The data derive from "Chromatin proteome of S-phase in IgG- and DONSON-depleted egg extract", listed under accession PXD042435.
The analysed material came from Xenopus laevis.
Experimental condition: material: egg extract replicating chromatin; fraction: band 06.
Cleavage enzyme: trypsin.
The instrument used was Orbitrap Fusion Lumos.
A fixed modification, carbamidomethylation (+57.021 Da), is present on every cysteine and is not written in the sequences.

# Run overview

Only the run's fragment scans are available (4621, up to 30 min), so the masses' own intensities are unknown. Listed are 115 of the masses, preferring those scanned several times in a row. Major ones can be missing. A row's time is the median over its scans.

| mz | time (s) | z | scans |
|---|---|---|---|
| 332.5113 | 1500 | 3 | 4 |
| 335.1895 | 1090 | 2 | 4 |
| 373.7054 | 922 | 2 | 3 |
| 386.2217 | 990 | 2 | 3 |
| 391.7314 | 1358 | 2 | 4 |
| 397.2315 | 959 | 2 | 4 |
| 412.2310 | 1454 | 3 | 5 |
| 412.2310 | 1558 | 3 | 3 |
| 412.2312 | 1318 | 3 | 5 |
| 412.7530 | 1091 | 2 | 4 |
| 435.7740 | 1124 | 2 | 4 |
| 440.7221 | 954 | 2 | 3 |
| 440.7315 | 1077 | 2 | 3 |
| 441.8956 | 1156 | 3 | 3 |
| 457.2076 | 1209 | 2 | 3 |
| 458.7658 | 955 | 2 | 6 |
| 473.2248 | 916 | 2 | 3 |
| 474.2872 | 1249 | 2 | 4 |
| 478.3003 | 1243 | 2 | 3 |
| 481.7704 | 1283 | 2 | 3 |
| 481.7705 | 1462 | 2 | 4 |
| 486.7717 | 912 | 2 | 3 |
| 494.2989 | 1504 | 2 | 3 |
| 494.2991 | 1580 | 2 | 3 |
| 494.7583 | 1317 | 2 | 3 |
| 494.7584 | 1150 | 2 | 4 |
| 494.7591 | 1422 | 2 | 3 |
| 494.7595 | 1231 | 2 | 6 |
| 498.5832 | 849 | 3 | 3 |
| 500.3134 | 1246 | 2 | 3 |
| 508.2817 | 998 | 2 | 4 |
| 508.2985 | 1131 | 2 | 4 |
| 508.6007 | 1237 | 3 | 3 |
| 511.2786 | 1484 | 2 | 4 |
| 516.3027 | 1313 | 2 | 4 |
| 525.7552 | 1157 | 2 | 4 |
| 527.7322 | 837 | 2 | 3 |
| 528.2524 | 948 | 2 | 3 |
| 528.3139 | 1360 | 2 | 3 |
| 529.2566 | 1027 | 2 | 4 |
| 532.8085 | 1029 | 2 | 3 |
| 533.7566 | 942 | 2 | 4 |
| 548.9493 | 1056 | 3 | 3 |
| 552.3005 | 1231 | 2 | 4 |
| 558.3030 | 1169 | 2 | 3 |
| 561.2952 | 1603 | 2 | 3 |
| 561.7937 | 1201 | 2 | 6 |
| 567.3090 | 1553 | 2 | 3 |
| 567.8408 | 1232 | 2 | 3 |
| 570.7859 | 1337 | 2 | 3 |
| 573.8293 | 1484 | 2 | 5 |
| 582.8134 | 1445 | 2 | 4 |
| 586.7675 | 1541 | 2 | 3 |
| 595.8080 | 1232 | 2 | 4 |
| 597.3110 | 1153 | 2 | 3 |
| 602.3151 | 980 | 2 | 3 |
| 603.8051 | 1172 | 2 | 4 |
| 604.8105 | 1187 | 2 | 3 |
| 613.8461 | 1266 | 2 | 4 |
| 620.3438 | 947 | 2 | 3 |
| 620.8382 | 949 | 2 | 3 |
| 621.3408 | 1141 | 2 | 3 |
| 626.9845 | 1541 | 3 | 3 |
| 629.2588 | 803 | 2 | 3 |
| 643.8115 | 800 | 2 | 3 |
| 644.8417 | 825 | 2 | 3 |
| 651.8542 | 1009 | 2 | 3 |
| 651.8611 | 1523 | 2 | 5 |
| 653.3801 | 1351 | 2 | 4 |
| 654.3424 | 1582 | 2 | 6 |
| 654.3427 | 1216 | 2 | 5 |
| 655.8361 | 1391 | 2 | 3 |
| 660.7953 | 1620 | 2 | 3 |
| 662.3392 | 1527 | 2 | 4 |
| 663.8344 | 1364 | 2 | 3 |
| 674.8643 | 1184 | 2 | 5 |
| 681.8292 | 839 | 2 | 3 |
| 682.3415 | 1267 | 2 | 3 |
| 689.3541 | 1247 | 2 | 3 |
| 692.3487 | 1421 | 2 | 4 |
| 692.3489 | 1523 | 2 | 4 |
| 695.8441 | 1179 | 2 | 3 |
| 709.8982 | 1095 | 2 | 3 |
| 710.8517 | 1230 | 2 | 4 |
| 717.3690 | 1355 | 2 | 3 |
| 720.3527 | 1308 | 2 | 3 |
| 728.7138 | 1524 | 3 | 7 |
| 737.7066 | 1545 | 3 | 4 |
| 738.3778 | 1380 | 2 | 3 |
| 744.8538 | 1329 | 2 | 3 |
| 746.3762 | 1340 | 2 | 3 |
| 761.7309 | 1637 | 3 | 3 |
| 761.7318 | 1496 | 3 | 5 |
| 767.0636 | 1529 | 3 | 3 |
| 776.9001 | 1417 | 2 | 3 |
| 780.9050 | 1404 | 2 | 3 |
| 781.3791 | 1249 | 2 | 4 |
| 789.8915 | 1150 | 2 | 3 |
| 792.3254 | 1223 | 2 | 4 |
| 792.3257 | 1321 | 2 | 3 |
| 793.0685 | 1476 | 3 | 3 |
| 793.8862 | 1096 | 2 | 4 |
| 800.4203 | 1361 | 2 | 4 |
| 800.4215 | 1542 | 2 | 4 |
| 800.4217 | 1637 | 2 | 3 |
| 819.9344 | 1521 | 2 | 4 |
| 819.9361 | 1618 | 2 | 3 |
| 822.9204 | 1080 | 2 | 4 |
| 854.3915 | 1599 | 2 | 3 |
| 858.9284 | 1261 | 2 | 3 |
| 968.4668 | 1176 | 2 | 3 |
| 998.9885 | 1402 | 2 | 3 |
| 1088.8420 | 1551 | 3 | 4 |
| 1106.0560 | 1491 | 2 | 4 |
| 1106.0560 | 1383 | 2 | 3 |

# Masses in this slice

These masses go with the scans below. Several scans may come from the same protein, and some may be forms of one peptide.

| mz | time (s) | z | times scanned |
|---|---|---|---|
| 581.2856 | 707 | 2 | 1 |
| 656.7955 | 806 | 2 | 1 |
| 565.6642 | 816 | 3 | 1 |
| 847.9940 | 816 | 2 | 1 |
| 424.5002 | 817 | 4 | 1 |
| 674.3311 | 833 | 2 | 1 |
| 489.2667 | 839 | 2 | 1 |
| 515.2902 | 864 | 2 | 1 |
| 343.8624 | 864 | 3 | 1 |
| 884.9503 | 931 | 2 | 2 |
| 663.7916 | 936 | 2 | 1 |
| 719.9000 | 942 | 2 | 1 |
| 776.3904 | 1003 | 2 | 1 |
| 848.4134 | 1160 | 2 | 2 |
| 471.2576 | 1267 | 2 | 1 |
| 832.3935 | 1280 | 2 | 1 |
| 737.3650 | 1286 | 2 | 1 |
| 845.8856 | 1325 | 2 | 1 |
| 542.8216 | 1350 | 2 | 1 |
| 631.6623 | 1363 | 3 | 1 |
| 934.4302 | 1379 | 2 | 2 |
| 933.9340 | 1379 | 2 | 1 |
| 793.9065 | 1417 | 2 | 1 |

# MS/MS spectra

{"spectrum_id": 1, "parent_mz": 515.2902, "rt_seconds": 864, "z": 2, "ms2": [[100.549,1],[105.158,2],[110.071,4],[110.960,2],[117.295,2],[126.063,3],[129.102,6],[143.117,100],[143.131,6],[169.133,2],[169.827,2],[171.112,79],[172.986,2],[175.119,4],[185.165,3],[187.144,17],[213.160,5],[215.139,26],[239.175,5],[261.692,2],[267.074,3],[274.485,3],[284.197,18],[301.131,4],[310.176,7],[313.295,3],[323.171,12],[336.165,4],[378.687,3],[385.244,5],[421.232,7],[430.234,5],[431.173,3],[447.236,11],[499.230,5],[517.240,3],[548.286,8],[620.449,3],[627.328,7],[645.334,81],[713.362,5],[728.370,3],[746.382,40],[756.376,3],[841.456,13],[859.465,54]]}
Best hit: AVLTPTHYK
Confidence: 99%
Competing matches: none found
Peak labels: 110.071 = immonium H, 129.102 = y1-H2O, 143.117 = a2, 171.112 = b2, 185.165 = VL-CO internal, 187.144 = LT-CO internal, 213.160 = VL internal, 215.139 = LT internal, 284.197 = b3, 301.131 = HY internal, 310.176 = y2, 323.171 = y5(2+), 336.165 = PTH internal, 385.244 = b4, 421.232 = y7-H2O(2+), 430.234 = y7(2+), 447.236 = y3, 499.230 = PTHY internal, 548.286 = y4, 627.328 = y5-H2O, 645.334 = y5, 728.370 = y6-H2O, 746.382 = y6, 841.456 = y7-H2O, 859.465 = y7

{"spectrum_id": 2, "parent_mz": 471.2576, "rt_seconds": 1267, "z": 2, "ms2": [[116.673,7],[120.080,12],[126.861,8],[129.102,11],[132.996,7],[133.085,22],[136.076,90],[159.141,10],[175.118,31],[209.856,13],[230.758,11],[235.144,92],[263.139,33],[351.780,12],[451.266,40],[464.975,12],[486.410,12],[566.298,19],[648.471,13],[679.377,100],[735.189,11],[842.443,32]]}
Best hit: VYLDYIR
Confidence: 98%
Competing matches: none found
Peak labels: 136.076 = immonium Y, 175.118 = y1, 235.144 = a2, 263.139 = b2, 451.266 = y3, 566.298 = y4, 679.377 = y5, 842.443 = y6

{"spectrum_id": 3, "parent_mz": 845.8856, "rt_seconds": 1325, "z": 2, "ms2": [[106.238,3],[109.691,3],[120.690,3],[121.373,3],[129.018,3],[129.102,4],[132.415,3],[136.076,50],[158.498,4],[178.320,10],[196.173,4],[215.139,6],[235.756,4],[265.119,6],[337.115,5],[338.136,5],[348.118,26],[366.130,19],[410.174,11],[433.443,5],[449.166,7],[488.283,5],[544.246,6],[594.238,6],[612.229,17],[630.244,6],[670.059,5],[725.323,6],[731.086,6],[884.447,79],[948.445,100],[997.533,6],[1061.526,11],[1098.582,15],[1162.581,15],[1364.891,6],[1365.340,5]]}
Best hit: DSYYTIPSM(ox)EELAR
Confidence: 90%
Competing matches: none found
Peak labels: 136.076 = immonium Y, 215.139 = TI internal, 265.119 = YT internal, 338.136 = a3, 348.118 = b3-H2O, 366.130 = b3, 488.283 = y4, 612.229 = b5-H2O, 630.244 = b5, 725.323 = b6-H2O, 884.447 = y8-CH4SO, 948.445 = y8, 997.533 = y9-CH4SO, 1061.526 = y9, 1098.582 = y10-CH4SO, 1162.581 = y10

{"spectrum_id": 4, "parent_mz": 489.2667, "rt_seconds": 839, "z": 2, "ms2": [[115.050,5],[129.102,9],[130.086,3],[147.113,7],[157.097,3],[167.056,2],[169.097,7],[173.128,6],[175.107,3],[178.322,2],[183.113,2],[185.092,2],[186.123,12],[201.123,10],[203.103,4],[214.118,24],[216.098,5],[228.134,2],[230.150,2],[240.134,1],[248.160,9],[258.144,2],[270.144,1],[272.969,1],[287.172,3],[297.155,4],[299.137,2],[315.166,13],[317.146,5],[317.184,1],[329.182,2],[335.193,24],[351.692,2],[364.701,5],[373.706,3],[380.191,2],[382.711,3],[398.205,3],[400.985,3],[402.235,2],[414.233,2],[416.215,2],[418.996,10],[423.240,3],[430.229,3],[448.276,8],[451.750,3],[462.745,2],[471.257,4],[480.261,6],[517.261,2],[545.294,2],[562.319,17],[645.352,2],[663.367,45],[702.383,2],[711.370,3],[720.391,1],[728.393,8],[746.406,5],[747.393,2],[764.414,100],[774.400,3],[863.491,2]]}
Best hit: GGVTTNISTK
Confidence: 99%
Competing matches: none found
Peak labels: 115.050 = b2, 129.102 = y1-H2O, 130.086 = y1-NH3, 147.113 = y1, 157.097 = GV internal, 173.128 = VT-CO internal, 175.107 = TT-CO internal, 183.113 = VT-H2O internal, 185.092 = TT-H2O internal, 186.123 = a3, 201.123 = VT internal, 203.103 = TT internal, 214.118 = b3, 216.098 = TN internal, 228.134 = NI internal, 230.150 = y2-H2O, 240.134 = GVT-H2O internal, 248.160 = y2, 258.144 = GVT internal, 287.172 = a4, 297.155 = b4-H2O, 299.137 = TTN-H2O internal, 315.166 = b4, 317.146 = TTN internal, 317.184 = y3-H2O, 329.182 = TNI internal, 335.193 = y3, 373.706 = y7-H2O(2+), 382.711 = y7(2+), 398.205 = b5-H2O, 416.215 = b5, 423.240 = y8-H2O(2+), 430.229 = TTNI internal, 448.276 = y4, 451.750 = y9-H2O(2+), 480.261 = p-H2O(2+), 545.294 = y5-NH3, 562.319 = y5, 645.352 = y6-H2O, 663.367 = y6, 746.406 = y7-H2O, 747.393 = y7-NH3, 764.414 = y7, 863.491 = y8

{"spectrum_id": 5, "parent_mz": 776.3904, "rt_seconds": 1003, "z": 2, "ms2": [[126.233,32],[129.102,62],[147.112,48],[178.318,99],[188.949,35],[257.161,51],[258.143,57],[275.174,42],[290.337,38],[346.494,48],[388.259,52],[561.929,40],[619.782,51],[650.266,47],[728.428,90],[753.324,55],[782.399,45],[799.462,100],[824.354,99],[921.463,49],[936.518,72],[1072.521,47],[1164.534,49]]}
Best hit: SDDGGALHAPGSVIQK
Confidence: 90%
Competing matches: none found
Peak labels: 129.102 = y1-H2O, 147.112 = y1, 257.161 = y2-H2O, 258.143 = y2-NH3, 275.174 = y2, 388.259 = y3, 728.428 = y7, 753.324 = b8, 799.462 = y8, 824.354 = b9, 936.518 = y9, 1164.534 = b13

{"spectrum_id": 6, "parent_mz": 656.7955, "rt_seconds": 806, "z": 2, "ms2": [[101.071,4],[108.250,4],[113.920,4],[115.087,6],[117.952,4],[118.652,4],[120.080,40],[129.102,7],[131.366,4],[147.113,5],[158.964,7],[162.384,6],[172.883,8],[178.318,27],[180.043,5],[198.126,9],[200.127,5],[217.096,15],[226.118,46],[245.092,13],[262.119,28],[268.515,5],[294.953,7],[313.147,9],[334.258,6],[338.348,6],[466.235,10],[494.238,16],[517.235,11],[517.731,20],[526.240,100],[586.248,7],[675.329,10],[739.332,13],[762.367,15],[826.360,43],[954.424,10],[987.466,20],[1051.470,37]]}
Best hit: FNPQSGTDTM(ox)AK
Confidence: 99%
Competing matches: none found
Peak labels: 101.071 = immonium Q, 120.080 = immonium F, 129.102 = y1-H2O, 147.113 = y1, 198.126 = PQ-CO internal, 226.118 = PQ internal, 245.092 = b2-NH3, 262.119 = b2, 466.235 = y4, 494.238 = y10-CH4SO(2+), 517.235 = y10-H2O(2+), 517.731 = y10-NH3(2+), 526.240 = y10(2+), 586.248 = PQSGTD internal, 675.329 = y7-CH4SO, 739.332 = y7, 762.367 = y8-CH4SO, 826.360 = y8, 954.424 = y9, 1051.470 = y10

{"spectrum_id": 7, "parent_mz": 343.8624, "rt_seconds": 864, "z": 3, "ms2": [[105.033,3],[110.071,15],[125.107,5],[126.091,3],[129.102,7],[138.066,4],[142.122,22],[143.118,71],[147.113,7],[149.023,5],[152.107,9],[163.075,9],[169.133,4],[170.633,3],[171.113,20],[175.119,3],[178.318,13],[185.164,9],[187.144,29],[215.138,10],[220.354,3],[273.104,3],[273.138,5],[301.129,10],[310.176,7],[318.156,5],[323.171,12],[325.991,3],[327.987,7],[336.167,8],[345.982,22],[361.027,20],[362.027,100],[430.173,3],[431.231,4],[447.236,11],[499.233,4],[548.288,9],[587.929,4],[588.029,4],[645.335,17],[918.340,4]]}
The same neutral mass as scan 1, in a different charge state and at about the same time. The peaks in common include scan 1's b2, y2, y3, y4, y5 and y5(2+).
Best hit: AVLTPTHYK
Confidence: 99%
Competing matches: none found
Peak labels: 110.071 = immonium H, 129.102 = y1-H2O, 143.118 = a2, 147.113 = y1, 171.113 = b2, 310.176 = y2, 318.156 = PTH-H2O internal, 323.171 = y5(2+), 336.167 = PTH internal, 447.236 = y3, 499.233 = PTHY internal, 548.288 = y4, 645.335 = y5

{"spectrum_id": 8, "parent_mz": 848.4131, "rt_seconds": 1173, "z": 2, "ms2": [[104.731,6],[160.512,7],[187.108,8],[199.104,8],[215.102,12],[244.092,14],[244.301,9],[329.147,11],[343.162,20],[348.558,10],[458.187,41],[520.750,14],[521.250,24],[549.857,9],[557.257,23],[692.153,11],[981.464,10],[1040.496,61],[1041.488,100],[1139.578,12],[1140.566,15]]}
Best hit: DVNEVVPPTPETQDR
Confidence: 90%
Competing matches: none found
Peak labels: 187.108 = a2, 215.102 = b2, 244.092 = NE internal, 329.147 = b3, 343.162 = VNE internal, 458.187 = b4, 520.750 = y9(2+), 557.257 = b5, 1040.496 = y9, 1139.578 = y10

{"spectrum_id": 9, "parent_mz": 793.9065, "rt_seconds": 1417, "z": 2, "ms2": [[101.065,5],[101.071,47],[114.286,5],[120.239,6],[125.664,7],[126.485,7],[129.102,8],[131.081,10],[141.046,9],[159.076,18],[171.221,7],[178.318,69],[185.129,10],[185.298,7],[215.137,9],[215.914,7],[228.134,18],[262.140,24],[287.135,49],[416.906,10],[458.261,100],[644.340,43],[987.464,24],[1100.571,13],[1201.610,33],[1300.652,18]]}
Best hit: SAQVTLDEVWPVDK
Confidence: 99%
Competing matches: none found
Peak labels: 101.071 = immonium Q, 129.102 = y1-H2O, 131.081 = a2, 159.076 = b2, 215.137 = TL internal, 228.134 = QV internal, 262.140 = y2, 287.135 = b3, 458.261 = y4, 644.340 = y5, 1100.571 = y9, 1201.610 = y10

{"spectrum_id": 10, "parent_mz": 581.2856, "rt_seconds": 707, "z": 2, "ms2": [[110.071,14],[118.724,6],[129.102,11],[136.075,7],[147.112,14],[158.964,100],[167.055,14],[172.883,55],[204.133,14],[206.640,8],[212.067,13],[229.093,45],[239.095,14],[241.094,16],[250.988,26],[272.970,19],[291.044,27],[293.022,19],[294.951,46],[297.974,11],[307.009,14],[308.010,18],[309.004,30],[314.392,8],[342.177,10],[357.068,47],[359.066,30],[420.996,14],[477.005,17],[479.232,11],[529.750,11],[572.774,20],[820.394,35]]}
Best hit: NNIHQSTYGK
Confidence: 99%
Competing matches: none found
Peak labels: 110.071 = immonium H, 129.102 = y1-H2O, 136.075 = immonium Y, 147.112 = y1, 204.133 = y2, 212.067 = b2-NH3, 229.093 = b2, 342.177 = b3, 479.232 = b4, 572.774 = p-NH3(2+), 820.394 = y7

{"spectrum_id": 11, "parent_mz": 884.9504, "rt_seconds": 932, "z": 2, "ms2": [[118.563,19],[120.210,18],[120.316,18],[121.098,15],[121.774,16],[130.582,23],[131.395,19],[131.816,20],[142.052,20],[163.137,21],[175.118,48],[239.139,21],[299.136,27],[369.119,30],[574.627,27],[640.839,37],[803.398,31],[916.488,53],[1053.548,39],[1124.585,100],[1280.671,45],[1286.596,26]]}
Best hit: ATSGTAGVAHLNQTAVDR
Confidence: 90%
Competing matches: none found
Peak labels: 175.118 = y1, 299.136 = b4-H2O, 640.839 = y12(2+), 803.398 = y7, 916.488 = y8, 1053.548 = y9, 1124.585 = y10, 1280.671 = y12

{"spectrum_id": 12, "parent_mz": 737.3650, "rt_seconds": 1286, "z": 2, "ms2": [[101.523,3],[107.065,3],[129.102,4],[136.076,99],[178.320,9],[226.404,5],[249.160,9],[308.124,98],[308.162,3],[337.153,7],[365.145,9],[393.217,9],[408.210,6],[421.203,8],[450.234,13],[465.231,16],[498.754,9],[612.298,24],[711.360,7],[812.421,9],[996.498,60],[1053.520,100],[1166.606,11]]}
Best hit: SGYIGPSTVFGSSSK
Confidence: 99%
Competing matches: none found
Peak labels: 129.102 = y1-H2O, 136.076 = immonium Y, 308.124 = b3, 408.210 = y4, 465.231 = y5, 498.754 = y10(2+), 612.298 = y6, 711.360 = y7, 812.421 = y8, 996.498 = y10, 1053.520 = y11, 1166.606 = y12

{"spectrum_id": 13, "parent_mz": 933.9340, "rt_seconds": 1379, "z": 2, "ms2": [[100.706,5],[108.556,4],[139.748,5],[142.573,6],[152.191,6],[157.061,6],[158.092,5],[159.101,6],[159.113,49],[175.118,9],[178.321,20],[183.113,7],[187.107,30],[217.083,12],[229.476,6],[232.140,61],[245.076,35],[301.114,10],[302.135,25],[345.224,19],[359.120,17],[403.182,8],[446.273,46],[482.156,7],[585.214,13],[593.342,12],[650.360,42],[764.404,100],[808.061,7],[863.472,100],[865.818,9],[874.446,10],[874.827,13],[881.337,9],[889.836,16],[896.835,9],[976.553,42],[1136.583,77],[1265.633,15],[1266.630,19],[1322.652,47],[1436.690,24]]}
Best hit: SVDENGECIVNGFTIGR
Confidence: 99%
Competing matches: none found
Peak labels: 158.092 = y1-NH3, 159.113 = a2, 175.118 = y1, 187.107 = b2, 217.083 = DE-CO internal, 232.140 = y2, 245.076 = DE internal, 301.114 = ENG internal, 302.135 = b3, 345.224 = y3, 359.120 = DEN internal, 446.273 = y4, 585.214 = b6-NH3, 593.342 = y5, 650.360 = y6, 764.404 = y7, 863.472 = y8, 976.553 = y9, 1136.583 = y10, 1265.633 = y11, 1266.630 = y11 M+1, 1322.652 = y12, 1436.690 = y13

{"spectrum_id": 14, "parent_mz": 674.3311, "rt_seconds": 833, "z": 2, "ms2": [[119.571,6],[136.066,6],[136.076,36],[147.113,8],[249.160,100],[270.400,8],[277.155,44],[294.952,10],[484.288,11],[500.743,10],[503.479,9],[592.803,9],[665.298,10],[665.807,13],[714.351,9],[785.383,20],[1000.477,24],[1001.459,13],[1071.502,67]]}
Best hit: YIASQADDHSIK
Confidence: 99%
Competing matches: none found
Peak labels: 136.076 = immonium Y, 147.113 = y1, 249.160 = a2, 277.155 = b2, 484.288 = y4, 500.743 = y9(2+), 592.803 = y11(2+), 665.807 = p-NH3(2+), 714.351 = y6, 785.383 = y7, 1000.477 = y9, 1071.502 = y10

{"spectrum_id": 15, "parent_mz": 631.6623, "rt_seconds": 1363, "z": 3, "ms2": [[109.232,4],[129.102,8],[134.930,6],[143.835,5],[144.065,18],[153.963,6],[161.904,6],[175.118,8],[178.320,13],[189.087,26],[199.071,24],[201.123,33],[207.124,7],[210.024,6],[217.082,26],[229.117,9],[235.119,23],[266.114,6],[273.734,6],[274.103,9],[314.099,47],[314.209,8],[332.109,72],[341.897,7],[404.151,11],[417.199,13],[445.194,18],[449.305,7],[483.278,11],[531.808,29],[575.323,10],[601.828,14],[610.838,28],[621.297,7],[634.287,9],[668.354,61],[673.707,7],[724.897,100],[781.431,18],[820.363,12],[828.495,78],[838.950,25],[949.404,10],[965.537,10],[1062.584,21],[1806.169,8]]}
Best hit: DTDILDASPHPAGITLTR
Confidence: 99%
Competing matches: none found
Peak labels: 175.118 = y1, 189.087 = a2, 199.071 = b2-H2O, 201.123 = DI-CO internal, 207.124 = PH-CO internal, 217.082 = b2, 229.117 = DI internal, 235.119 = PH internal, 274.103 = DAS internal, 314.099 = b3-H2O, 332.109 = b3, 417.199 = a4, 445.194 = b4, 483.278 = y9(2+), 531.808 = y10(2+), 575.323 = y11(2+), 601.828 = y12-H2O(2+), 610.838 = y12(2+), 668.354 = y13(2+), 724.897 = y14(2+), 781.431 = y15(2+), 828.495 = y8, 838.950 = y16(2+)

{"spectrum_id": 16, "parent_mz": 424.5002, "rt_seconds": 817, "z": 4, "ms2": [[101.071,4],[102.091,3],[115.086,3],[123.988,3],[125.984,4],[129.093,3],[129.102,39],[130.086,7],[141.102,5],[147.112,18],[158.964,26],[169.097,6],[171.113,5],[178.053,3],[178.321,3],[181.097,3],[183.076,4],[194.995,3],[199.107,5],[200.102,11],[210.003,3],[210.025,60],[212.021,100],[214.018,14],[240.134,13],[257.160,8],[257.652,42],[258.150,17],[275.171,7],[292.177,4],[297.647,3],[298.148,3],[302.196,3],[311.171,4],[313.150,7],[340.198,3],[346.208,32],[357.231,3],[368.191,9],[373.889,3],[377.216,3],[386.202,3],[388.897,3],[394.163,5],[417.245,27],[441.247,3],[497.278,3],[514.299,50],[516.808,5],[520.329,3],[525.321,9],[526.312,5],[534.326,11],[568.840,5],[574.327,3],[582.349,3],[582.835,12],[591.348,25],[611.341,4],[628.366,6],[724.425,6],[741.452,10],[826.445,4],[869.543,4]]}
Best hit: KKEELLKPTNPAAQK
Confidence: 99%
Competing matches: none found
Peak labels: 101.071 = immonium Q, 129.102 = b2(2+), 130.086 = y1-NH3, 141.102 = PA-CO internal, 147.112 = y1, 169.097 = PA internal, 171.113 = PT-CO internal, 181.097 = PT-H2O internal, 199.107 = PT internal, 200.102 = AQ internal, 240.134 = PAA internal, 257.160 = y2-H2O, 257.652 = y5(2+), 275.171 = y2, 313.150 = PTN internal, 346.208 = y3, 368.191 = PAAQ internal, 417.245 = y4, 441.247 = KPTN internal, 514.299 = y5, 525.321 = b9-H2O(2+), 534.326 = b9(2+), 582.835 = b10-NH3(2+), 591.348 = b10(2+), 611.341 = b5-NH3, 628.366 = b5, 724.425 = b6-NH3, 741.452 = b6, 826.445 = y8, 869.543 = b7

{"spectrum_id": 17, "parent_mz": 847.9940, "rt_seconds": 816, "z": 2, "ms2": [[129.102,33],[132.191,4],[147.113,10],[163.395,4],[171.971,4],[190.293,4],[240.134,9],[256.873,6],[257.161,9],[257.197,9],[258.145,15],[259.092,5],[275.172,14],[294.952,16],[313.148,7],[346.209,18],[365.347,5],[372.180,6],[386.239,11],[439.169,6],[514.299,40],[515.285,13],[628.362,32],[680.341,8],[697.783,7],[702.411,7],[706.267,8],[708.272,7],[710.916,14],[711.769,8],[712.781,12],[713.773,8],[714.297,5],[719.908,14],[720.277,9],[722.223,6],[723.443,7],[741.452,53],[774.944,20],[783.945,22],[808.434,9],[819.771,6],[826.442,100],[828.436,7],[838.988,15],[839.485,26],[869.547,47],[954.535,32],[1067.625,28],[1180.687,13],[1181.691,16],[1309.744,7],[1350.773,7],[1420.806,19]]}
The same neutral mass as scan 16, in a different charge state and at about the same time. Shared peaks include scan 16's b5, b6, b7, y1, y2, y3, y5 and y8.
Best hit: KKEELLKPTNPAAQK
Confidence: 99%
Competing matches: none found
Peak labels: 129.102 = y1-H2O, 147.113 = y1, 240.134 = PAA internal, 257.161 = y2-H2O, 257.197 = b2, 258.145 = y2-NH3, 259.092 = EE internal, 275.172 = y2, 346.209 = y3, 386.239 = b3, 514.299 = y5, 515.285 = b4, 628.362 = b5, 710.916 = b13(2+), 719.908 = y13(2+), 723.443 = b6-H2O, 741.452 = b6, 774.944 = b14(2+), 783.945 = y14(2+), 808.434 = y8-H2O, 826.442 = y8, 838.988 = p-H2O(2+), 839.485 = p-NH3(2+), 869.547 = b7, 954.535 = y9, 1181.691 = b10, 1309.744 = y12, 1420.806 = b13

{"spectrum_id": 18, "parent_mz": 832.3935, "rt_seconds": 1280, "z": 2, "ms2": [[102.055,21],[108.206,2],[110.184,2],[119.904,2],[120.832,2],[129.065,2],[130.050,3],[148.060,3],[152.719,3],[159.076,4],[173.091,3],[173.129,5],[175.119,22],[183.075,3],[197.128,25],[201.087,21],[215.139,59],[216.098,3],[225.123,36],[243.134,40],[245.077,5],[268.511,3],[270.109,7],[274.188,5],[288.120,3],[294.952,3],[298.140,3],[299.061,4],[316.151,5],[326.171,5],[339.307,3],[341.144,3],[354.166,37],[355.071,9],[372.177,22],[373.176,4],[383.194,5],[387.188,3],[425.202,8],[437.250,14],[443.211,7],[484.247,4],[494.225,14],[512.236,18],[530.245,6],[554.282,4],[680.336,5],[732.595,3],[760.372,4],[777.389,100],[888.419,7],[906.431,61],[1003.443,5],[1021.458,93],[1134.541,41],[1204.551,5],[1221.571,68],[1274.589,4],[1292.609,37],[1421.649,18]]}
Best hit: ELEASLDEPNEYVR
Confidence: 99%
Competing matches: none found
Peak labels: 102.055 = a1, 159.076 = AS internal, 173.091 = EA-CO internal, 175.119 = y1, 183.075 = EA-H2O internal, 201.087 = EA internal, 215.139 = a2, 225.123 = b2-H2O, 243.134 = b2, 245.077 = DE internal, 270.109 = EAS-H2O internal, 274.188 = y2, 288.120 = EAS internal, 298.140 = SLD-H2O internal, 316.151 = SLD internal, 341.144 = EPN internal, 354.166 = b3-H2O, 372.177 = b3, 387.188 = ASLD internal, 425.202 = b4-H2O, 437.250 = y3, 443.211 = b4, 512.236 = b5-H2O, 530.245 = b5, 680.336 = y5, 777.389 = y6, 888.419 = y7-H2O, 906.431 = y7, 1003.443 = y8-H2O, 1021.458 = y8, 1134.541 = y9, 1204.551 = y10-NH3, 1221.571 = y10, 1274.589 = y11-H2O, 1292.609 = y11, 1421.649 = y12

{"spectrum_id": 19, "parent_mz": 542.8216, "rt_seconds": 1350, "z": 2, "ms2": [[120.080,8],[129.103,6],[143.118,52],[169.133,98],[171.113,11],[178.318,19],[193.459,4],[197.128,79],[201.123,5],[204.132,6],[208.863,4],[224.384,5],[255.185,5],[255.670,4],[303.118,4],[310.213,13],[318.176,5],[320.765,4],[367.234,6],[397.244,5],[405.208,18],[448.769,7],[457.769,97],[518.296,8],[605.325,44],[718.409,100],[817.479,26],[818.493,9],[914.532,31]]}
Best hit: GIPVLSLSNGK
Confidence: 99%
Competing matches: none found
Peak labels: 129.103 = y1-H2O, 143.118 = a2, 169.133 = PV-CO internal, 171.113 = b2, 197.128 = PV internal, 201.123 = LS internal, 204.132 = y2, 310.213 = IPV internal, 318.176 = y3, 367.234 = b4, 397.244 = PVLS internal, 405.208 = y4, 457.769 = y9(2+), 518.296 = y5, 605.325 = y6, 718.409 = y7, 817.479 = y8, 914.532 = y9

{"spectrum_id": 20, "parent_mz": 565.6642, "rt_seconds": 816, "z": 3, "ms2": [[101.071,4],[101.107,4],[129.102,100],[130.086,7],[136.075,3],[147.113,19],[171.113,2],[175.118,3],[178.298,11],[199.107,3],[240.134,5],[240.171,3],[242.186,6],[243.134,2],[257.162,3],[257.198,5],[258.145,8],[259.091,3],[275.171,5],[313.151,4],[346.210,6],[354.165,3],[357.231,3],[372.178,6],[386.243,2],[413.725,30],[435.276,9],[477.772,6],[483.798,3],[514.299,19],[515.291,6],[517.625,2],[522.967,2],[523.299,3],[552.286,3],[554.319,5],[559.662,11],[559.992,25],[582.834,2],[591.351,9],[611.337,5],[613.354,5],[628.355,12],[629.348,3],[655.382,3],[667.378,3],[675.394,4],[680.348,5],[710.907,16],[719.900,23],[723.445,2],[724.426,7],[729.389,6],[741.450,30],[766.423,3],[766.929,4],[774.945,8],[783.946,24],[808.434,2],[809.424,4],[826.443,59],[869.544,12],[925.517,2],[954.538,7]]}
Same neutral mass as scan 16, at another charge and at about the same time. Recurring here: that scan's b6, b7, b10(2+), y1, y2, y3, y5 and y8.
Best hit: KKEELLKPTNPAAQK
Confidence: 99%
Competing matches: none found
Peak labels: 101.071 = immonium Q, 101.107 = a1, 129.102 = b2(2+), 130.086 = y1-NH3, 147.113 = y1, 171.113 = PT-CO internal, 199.107 = PT internal, 240.134 = PAA internal, 240.171 = b2-NH3, 242.186 = LK internal, 243.134 = EL internal, 257.162 = y2-H2O, 257.198 = b2, 258.145 = b4(2+), 259.091 = EE internal, 275.171 = y2, 313.151 = PTN internal, 346.210 = y3, 354.165 = EEL-H2O internal, 372.178 = EEL internal, 386.243 = b3, 413.725 = y8(2+), 435.276 = b7(2+), 477.772 = y9(2+), 483.798 = b8(2+), 514.299 = y5, 522.967 = y14(3+), 523.299 = y14(3+) M+1, 559.662 = p-H2O(3+), 559.992 = p-NH3(3+), 582.834 = b10-NH3(2+), 591.351 = b10(2+), 611.337 = b5-NH3, 655.382 = y12(2+), 675.394 = b12(2+), 710.907 = b13(2+), 719.900 = y13(2+), 723.445 = b6-H2O, 724.426 = b6-NH3, 729.389 = y7, 741.450 = b6, 766.423 = b14-NH3(2+), 766.929 = b14-NH3(2+) M+1, 774.945 = b14(2+), 783.946 = y14(2+), 808.434 = y8-H2O, 809.424 = y8-NH3, 826.443 = y8, 869.544 = b7, 954.538 = y9

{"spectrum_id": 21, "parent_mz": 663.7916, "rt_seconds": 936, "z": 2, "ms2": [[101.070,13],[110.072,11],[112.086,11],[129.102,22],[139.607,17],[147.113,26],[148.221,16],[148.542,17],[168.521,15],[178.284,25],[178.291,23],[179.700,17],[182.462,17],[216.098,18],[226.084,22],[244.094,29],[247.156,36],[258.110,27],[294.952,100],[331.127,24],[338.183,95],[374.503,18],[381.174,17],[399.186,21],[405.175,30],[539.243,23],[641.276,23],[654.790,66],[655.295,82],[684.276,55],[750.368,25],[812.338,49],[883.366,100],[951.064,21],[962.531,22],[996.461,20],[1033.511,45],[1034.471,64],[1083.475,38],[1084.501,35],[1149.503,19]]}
Best hit: QDSLAQCADYR
Confidence: 99%
Competing matches: none found
Peak labels: 101.070 = a1, 112.086 = immonium R-NH3, 216.098 = a2, 226.084 = b2-H2O, 244.094 = b2, 331.127 = b3, 338.183 = y2, 654.790 = p-H2O(2+), 655.295 = p-H2O(2+) M+1, 684.276 = y5, 812.338 = y6, 883.366 = y7, 996.461 = y8, 1083.475 = y9

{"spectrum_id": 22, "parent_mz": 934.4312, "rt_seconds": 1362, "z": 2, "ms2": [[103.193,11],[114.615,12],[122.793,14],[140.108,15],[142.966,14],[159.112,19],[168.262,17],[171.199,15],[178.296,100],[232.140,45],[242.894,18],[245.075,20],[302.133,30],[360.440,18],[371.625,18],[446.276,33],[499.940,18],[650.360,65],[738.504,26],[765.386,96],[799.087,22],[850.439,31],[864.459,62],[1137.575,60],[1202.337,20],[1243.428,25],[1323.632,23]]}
Best hit: SVDENGECIVDGFTIGR
Confidence: 99%
Competing matches: none found
Peak labels: 159.112 = a2, 232.140 = y2, 245.075 = DE internal, 302.133 = b3, 446.276 = y4, 650.360 = y6, 765.386 = y7, 864.459 = y8, 1137.575 = y10, 1323.632 = y12

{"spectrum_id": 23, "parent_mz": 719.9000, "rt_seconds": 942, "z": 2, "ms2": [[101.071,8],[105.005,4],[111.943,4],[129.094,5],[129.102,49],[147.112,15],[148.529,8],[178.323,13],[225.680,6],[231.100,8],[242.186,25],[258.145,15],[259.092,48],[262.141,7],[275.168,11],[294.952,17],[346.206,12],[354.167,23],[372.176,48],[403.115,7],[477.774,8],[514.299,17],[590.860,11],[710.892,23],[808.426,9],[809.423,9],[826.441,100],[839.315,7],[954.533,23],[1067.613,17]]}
Against scan 20, the neutral mass is about 256.19 Da lighter. Recurring here: that scan's y1, y2, y3, y5, y8, y9 and y9(2+).
Best hit: EELLKPTNPAAQK
Confidence: 99%
Competing matches: none found
Peak labels: 101.071 = immonium Q, 129.102 = y1-H2O, 147.112 = y1, 231.100 = a2, 242.186 = LK internal, 258.145 = y2-NH3, 259.092 = b2, 275.168 = y2, 346.206 = y3, 354.167 = b3-H2O, 372.176 = b3, 477.774 = y9(2+), 514.299 = y5, 590.860 = y11(2+), 710.892 = p-H2O(2+), 808.426 = y8-H2O, 809.423 = y8-NH3, 826.441 = y8, 954.533 = y9, 1067.613 = y10

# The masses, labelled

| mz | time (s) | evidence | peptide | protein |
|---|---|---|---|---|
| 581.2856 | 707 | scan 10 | NNIHQSTYGK | hira |
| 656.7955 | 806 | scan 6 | FNPQSGTDTM(ox)AK | nup98l.L |
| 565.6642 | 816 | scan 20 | KKEELLKPTNPAAQK | nup98l.L |
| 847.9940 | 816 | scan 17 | KKEELLKPTNPAAQK | nup98l.L |
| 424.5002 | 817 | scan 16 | KKEELLKPTNPAAQK | nup98l.L |
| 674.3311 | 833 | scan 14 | YIASQADDHSIK | hira |
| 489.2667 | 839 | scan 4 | GGVTTNISTK | nup98l.L |
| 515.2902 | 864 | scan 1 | AVLTPTHYK | nup98l.L |
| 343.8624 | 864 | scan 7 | AVLTPTHYK | nup98l.L |
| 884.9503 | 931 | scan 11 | ATSGTAGVAHLNQTAVDR | hira |
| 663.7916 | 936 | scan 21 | QDSLAQCADYR | hira |
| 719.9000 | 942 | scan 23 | EELLKPTNPAAQK | nup98l.L |
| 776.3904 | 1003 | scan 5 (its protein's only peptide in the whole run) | SDDGGALHAPGSVIQK | Oocyte zinc finger protein XlCOF7.1 (P18751) (rests on one peptide) |
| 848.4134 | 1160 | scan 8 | DVNEVVPPTPETQDR | nup98l.L |
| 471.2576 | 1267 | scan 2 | VYLDYIR | a variant or close relative of nup98l.L |
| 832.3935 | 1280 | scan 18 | ELEASLDEPNEYVR | a variant or close relative of nup98l.L |
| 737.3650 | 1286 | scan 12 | SGYIGPSTVFGSSSK | hira |
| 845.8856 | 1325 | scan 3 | DSYYTIPSM(ox)EELAR | nup98l.L |
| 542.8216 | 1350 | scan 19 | GIPVLSLSNGK | hira |
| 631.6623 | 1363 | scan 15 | DTDILDASPHPAGITLTR | nup98l.L |
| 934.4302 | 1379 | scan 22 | SVDENGECIVDGFTIGR | nup98l.L (or a close relative) |
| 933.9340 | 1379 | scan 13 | SVDENGECIVNGFTIGR | nup98l.L |
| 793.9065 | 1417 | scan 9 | SAQVTLDEVWPVDK | a variant or close relative of nup98l.L |

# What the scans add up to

- Scans 1, 2, 3, 4, 6, 7, 8, 9, 13, 15, 16, 17, 18, 20, 22 and 23: 13 peptides of Nuclear pore complex protein Nup98-Nup96 (nup98l.L, A0A8J1MAR3) or of its close relatives.
- Scans 10, 11, 12, 14, 19 and 21: 6 peptides of Protein HIRA (hira, Q8QFR2). These scans cover residues 100-114, 188-199, 372-381, 573-590, 829-839 and 857-867 of its 1013 residues.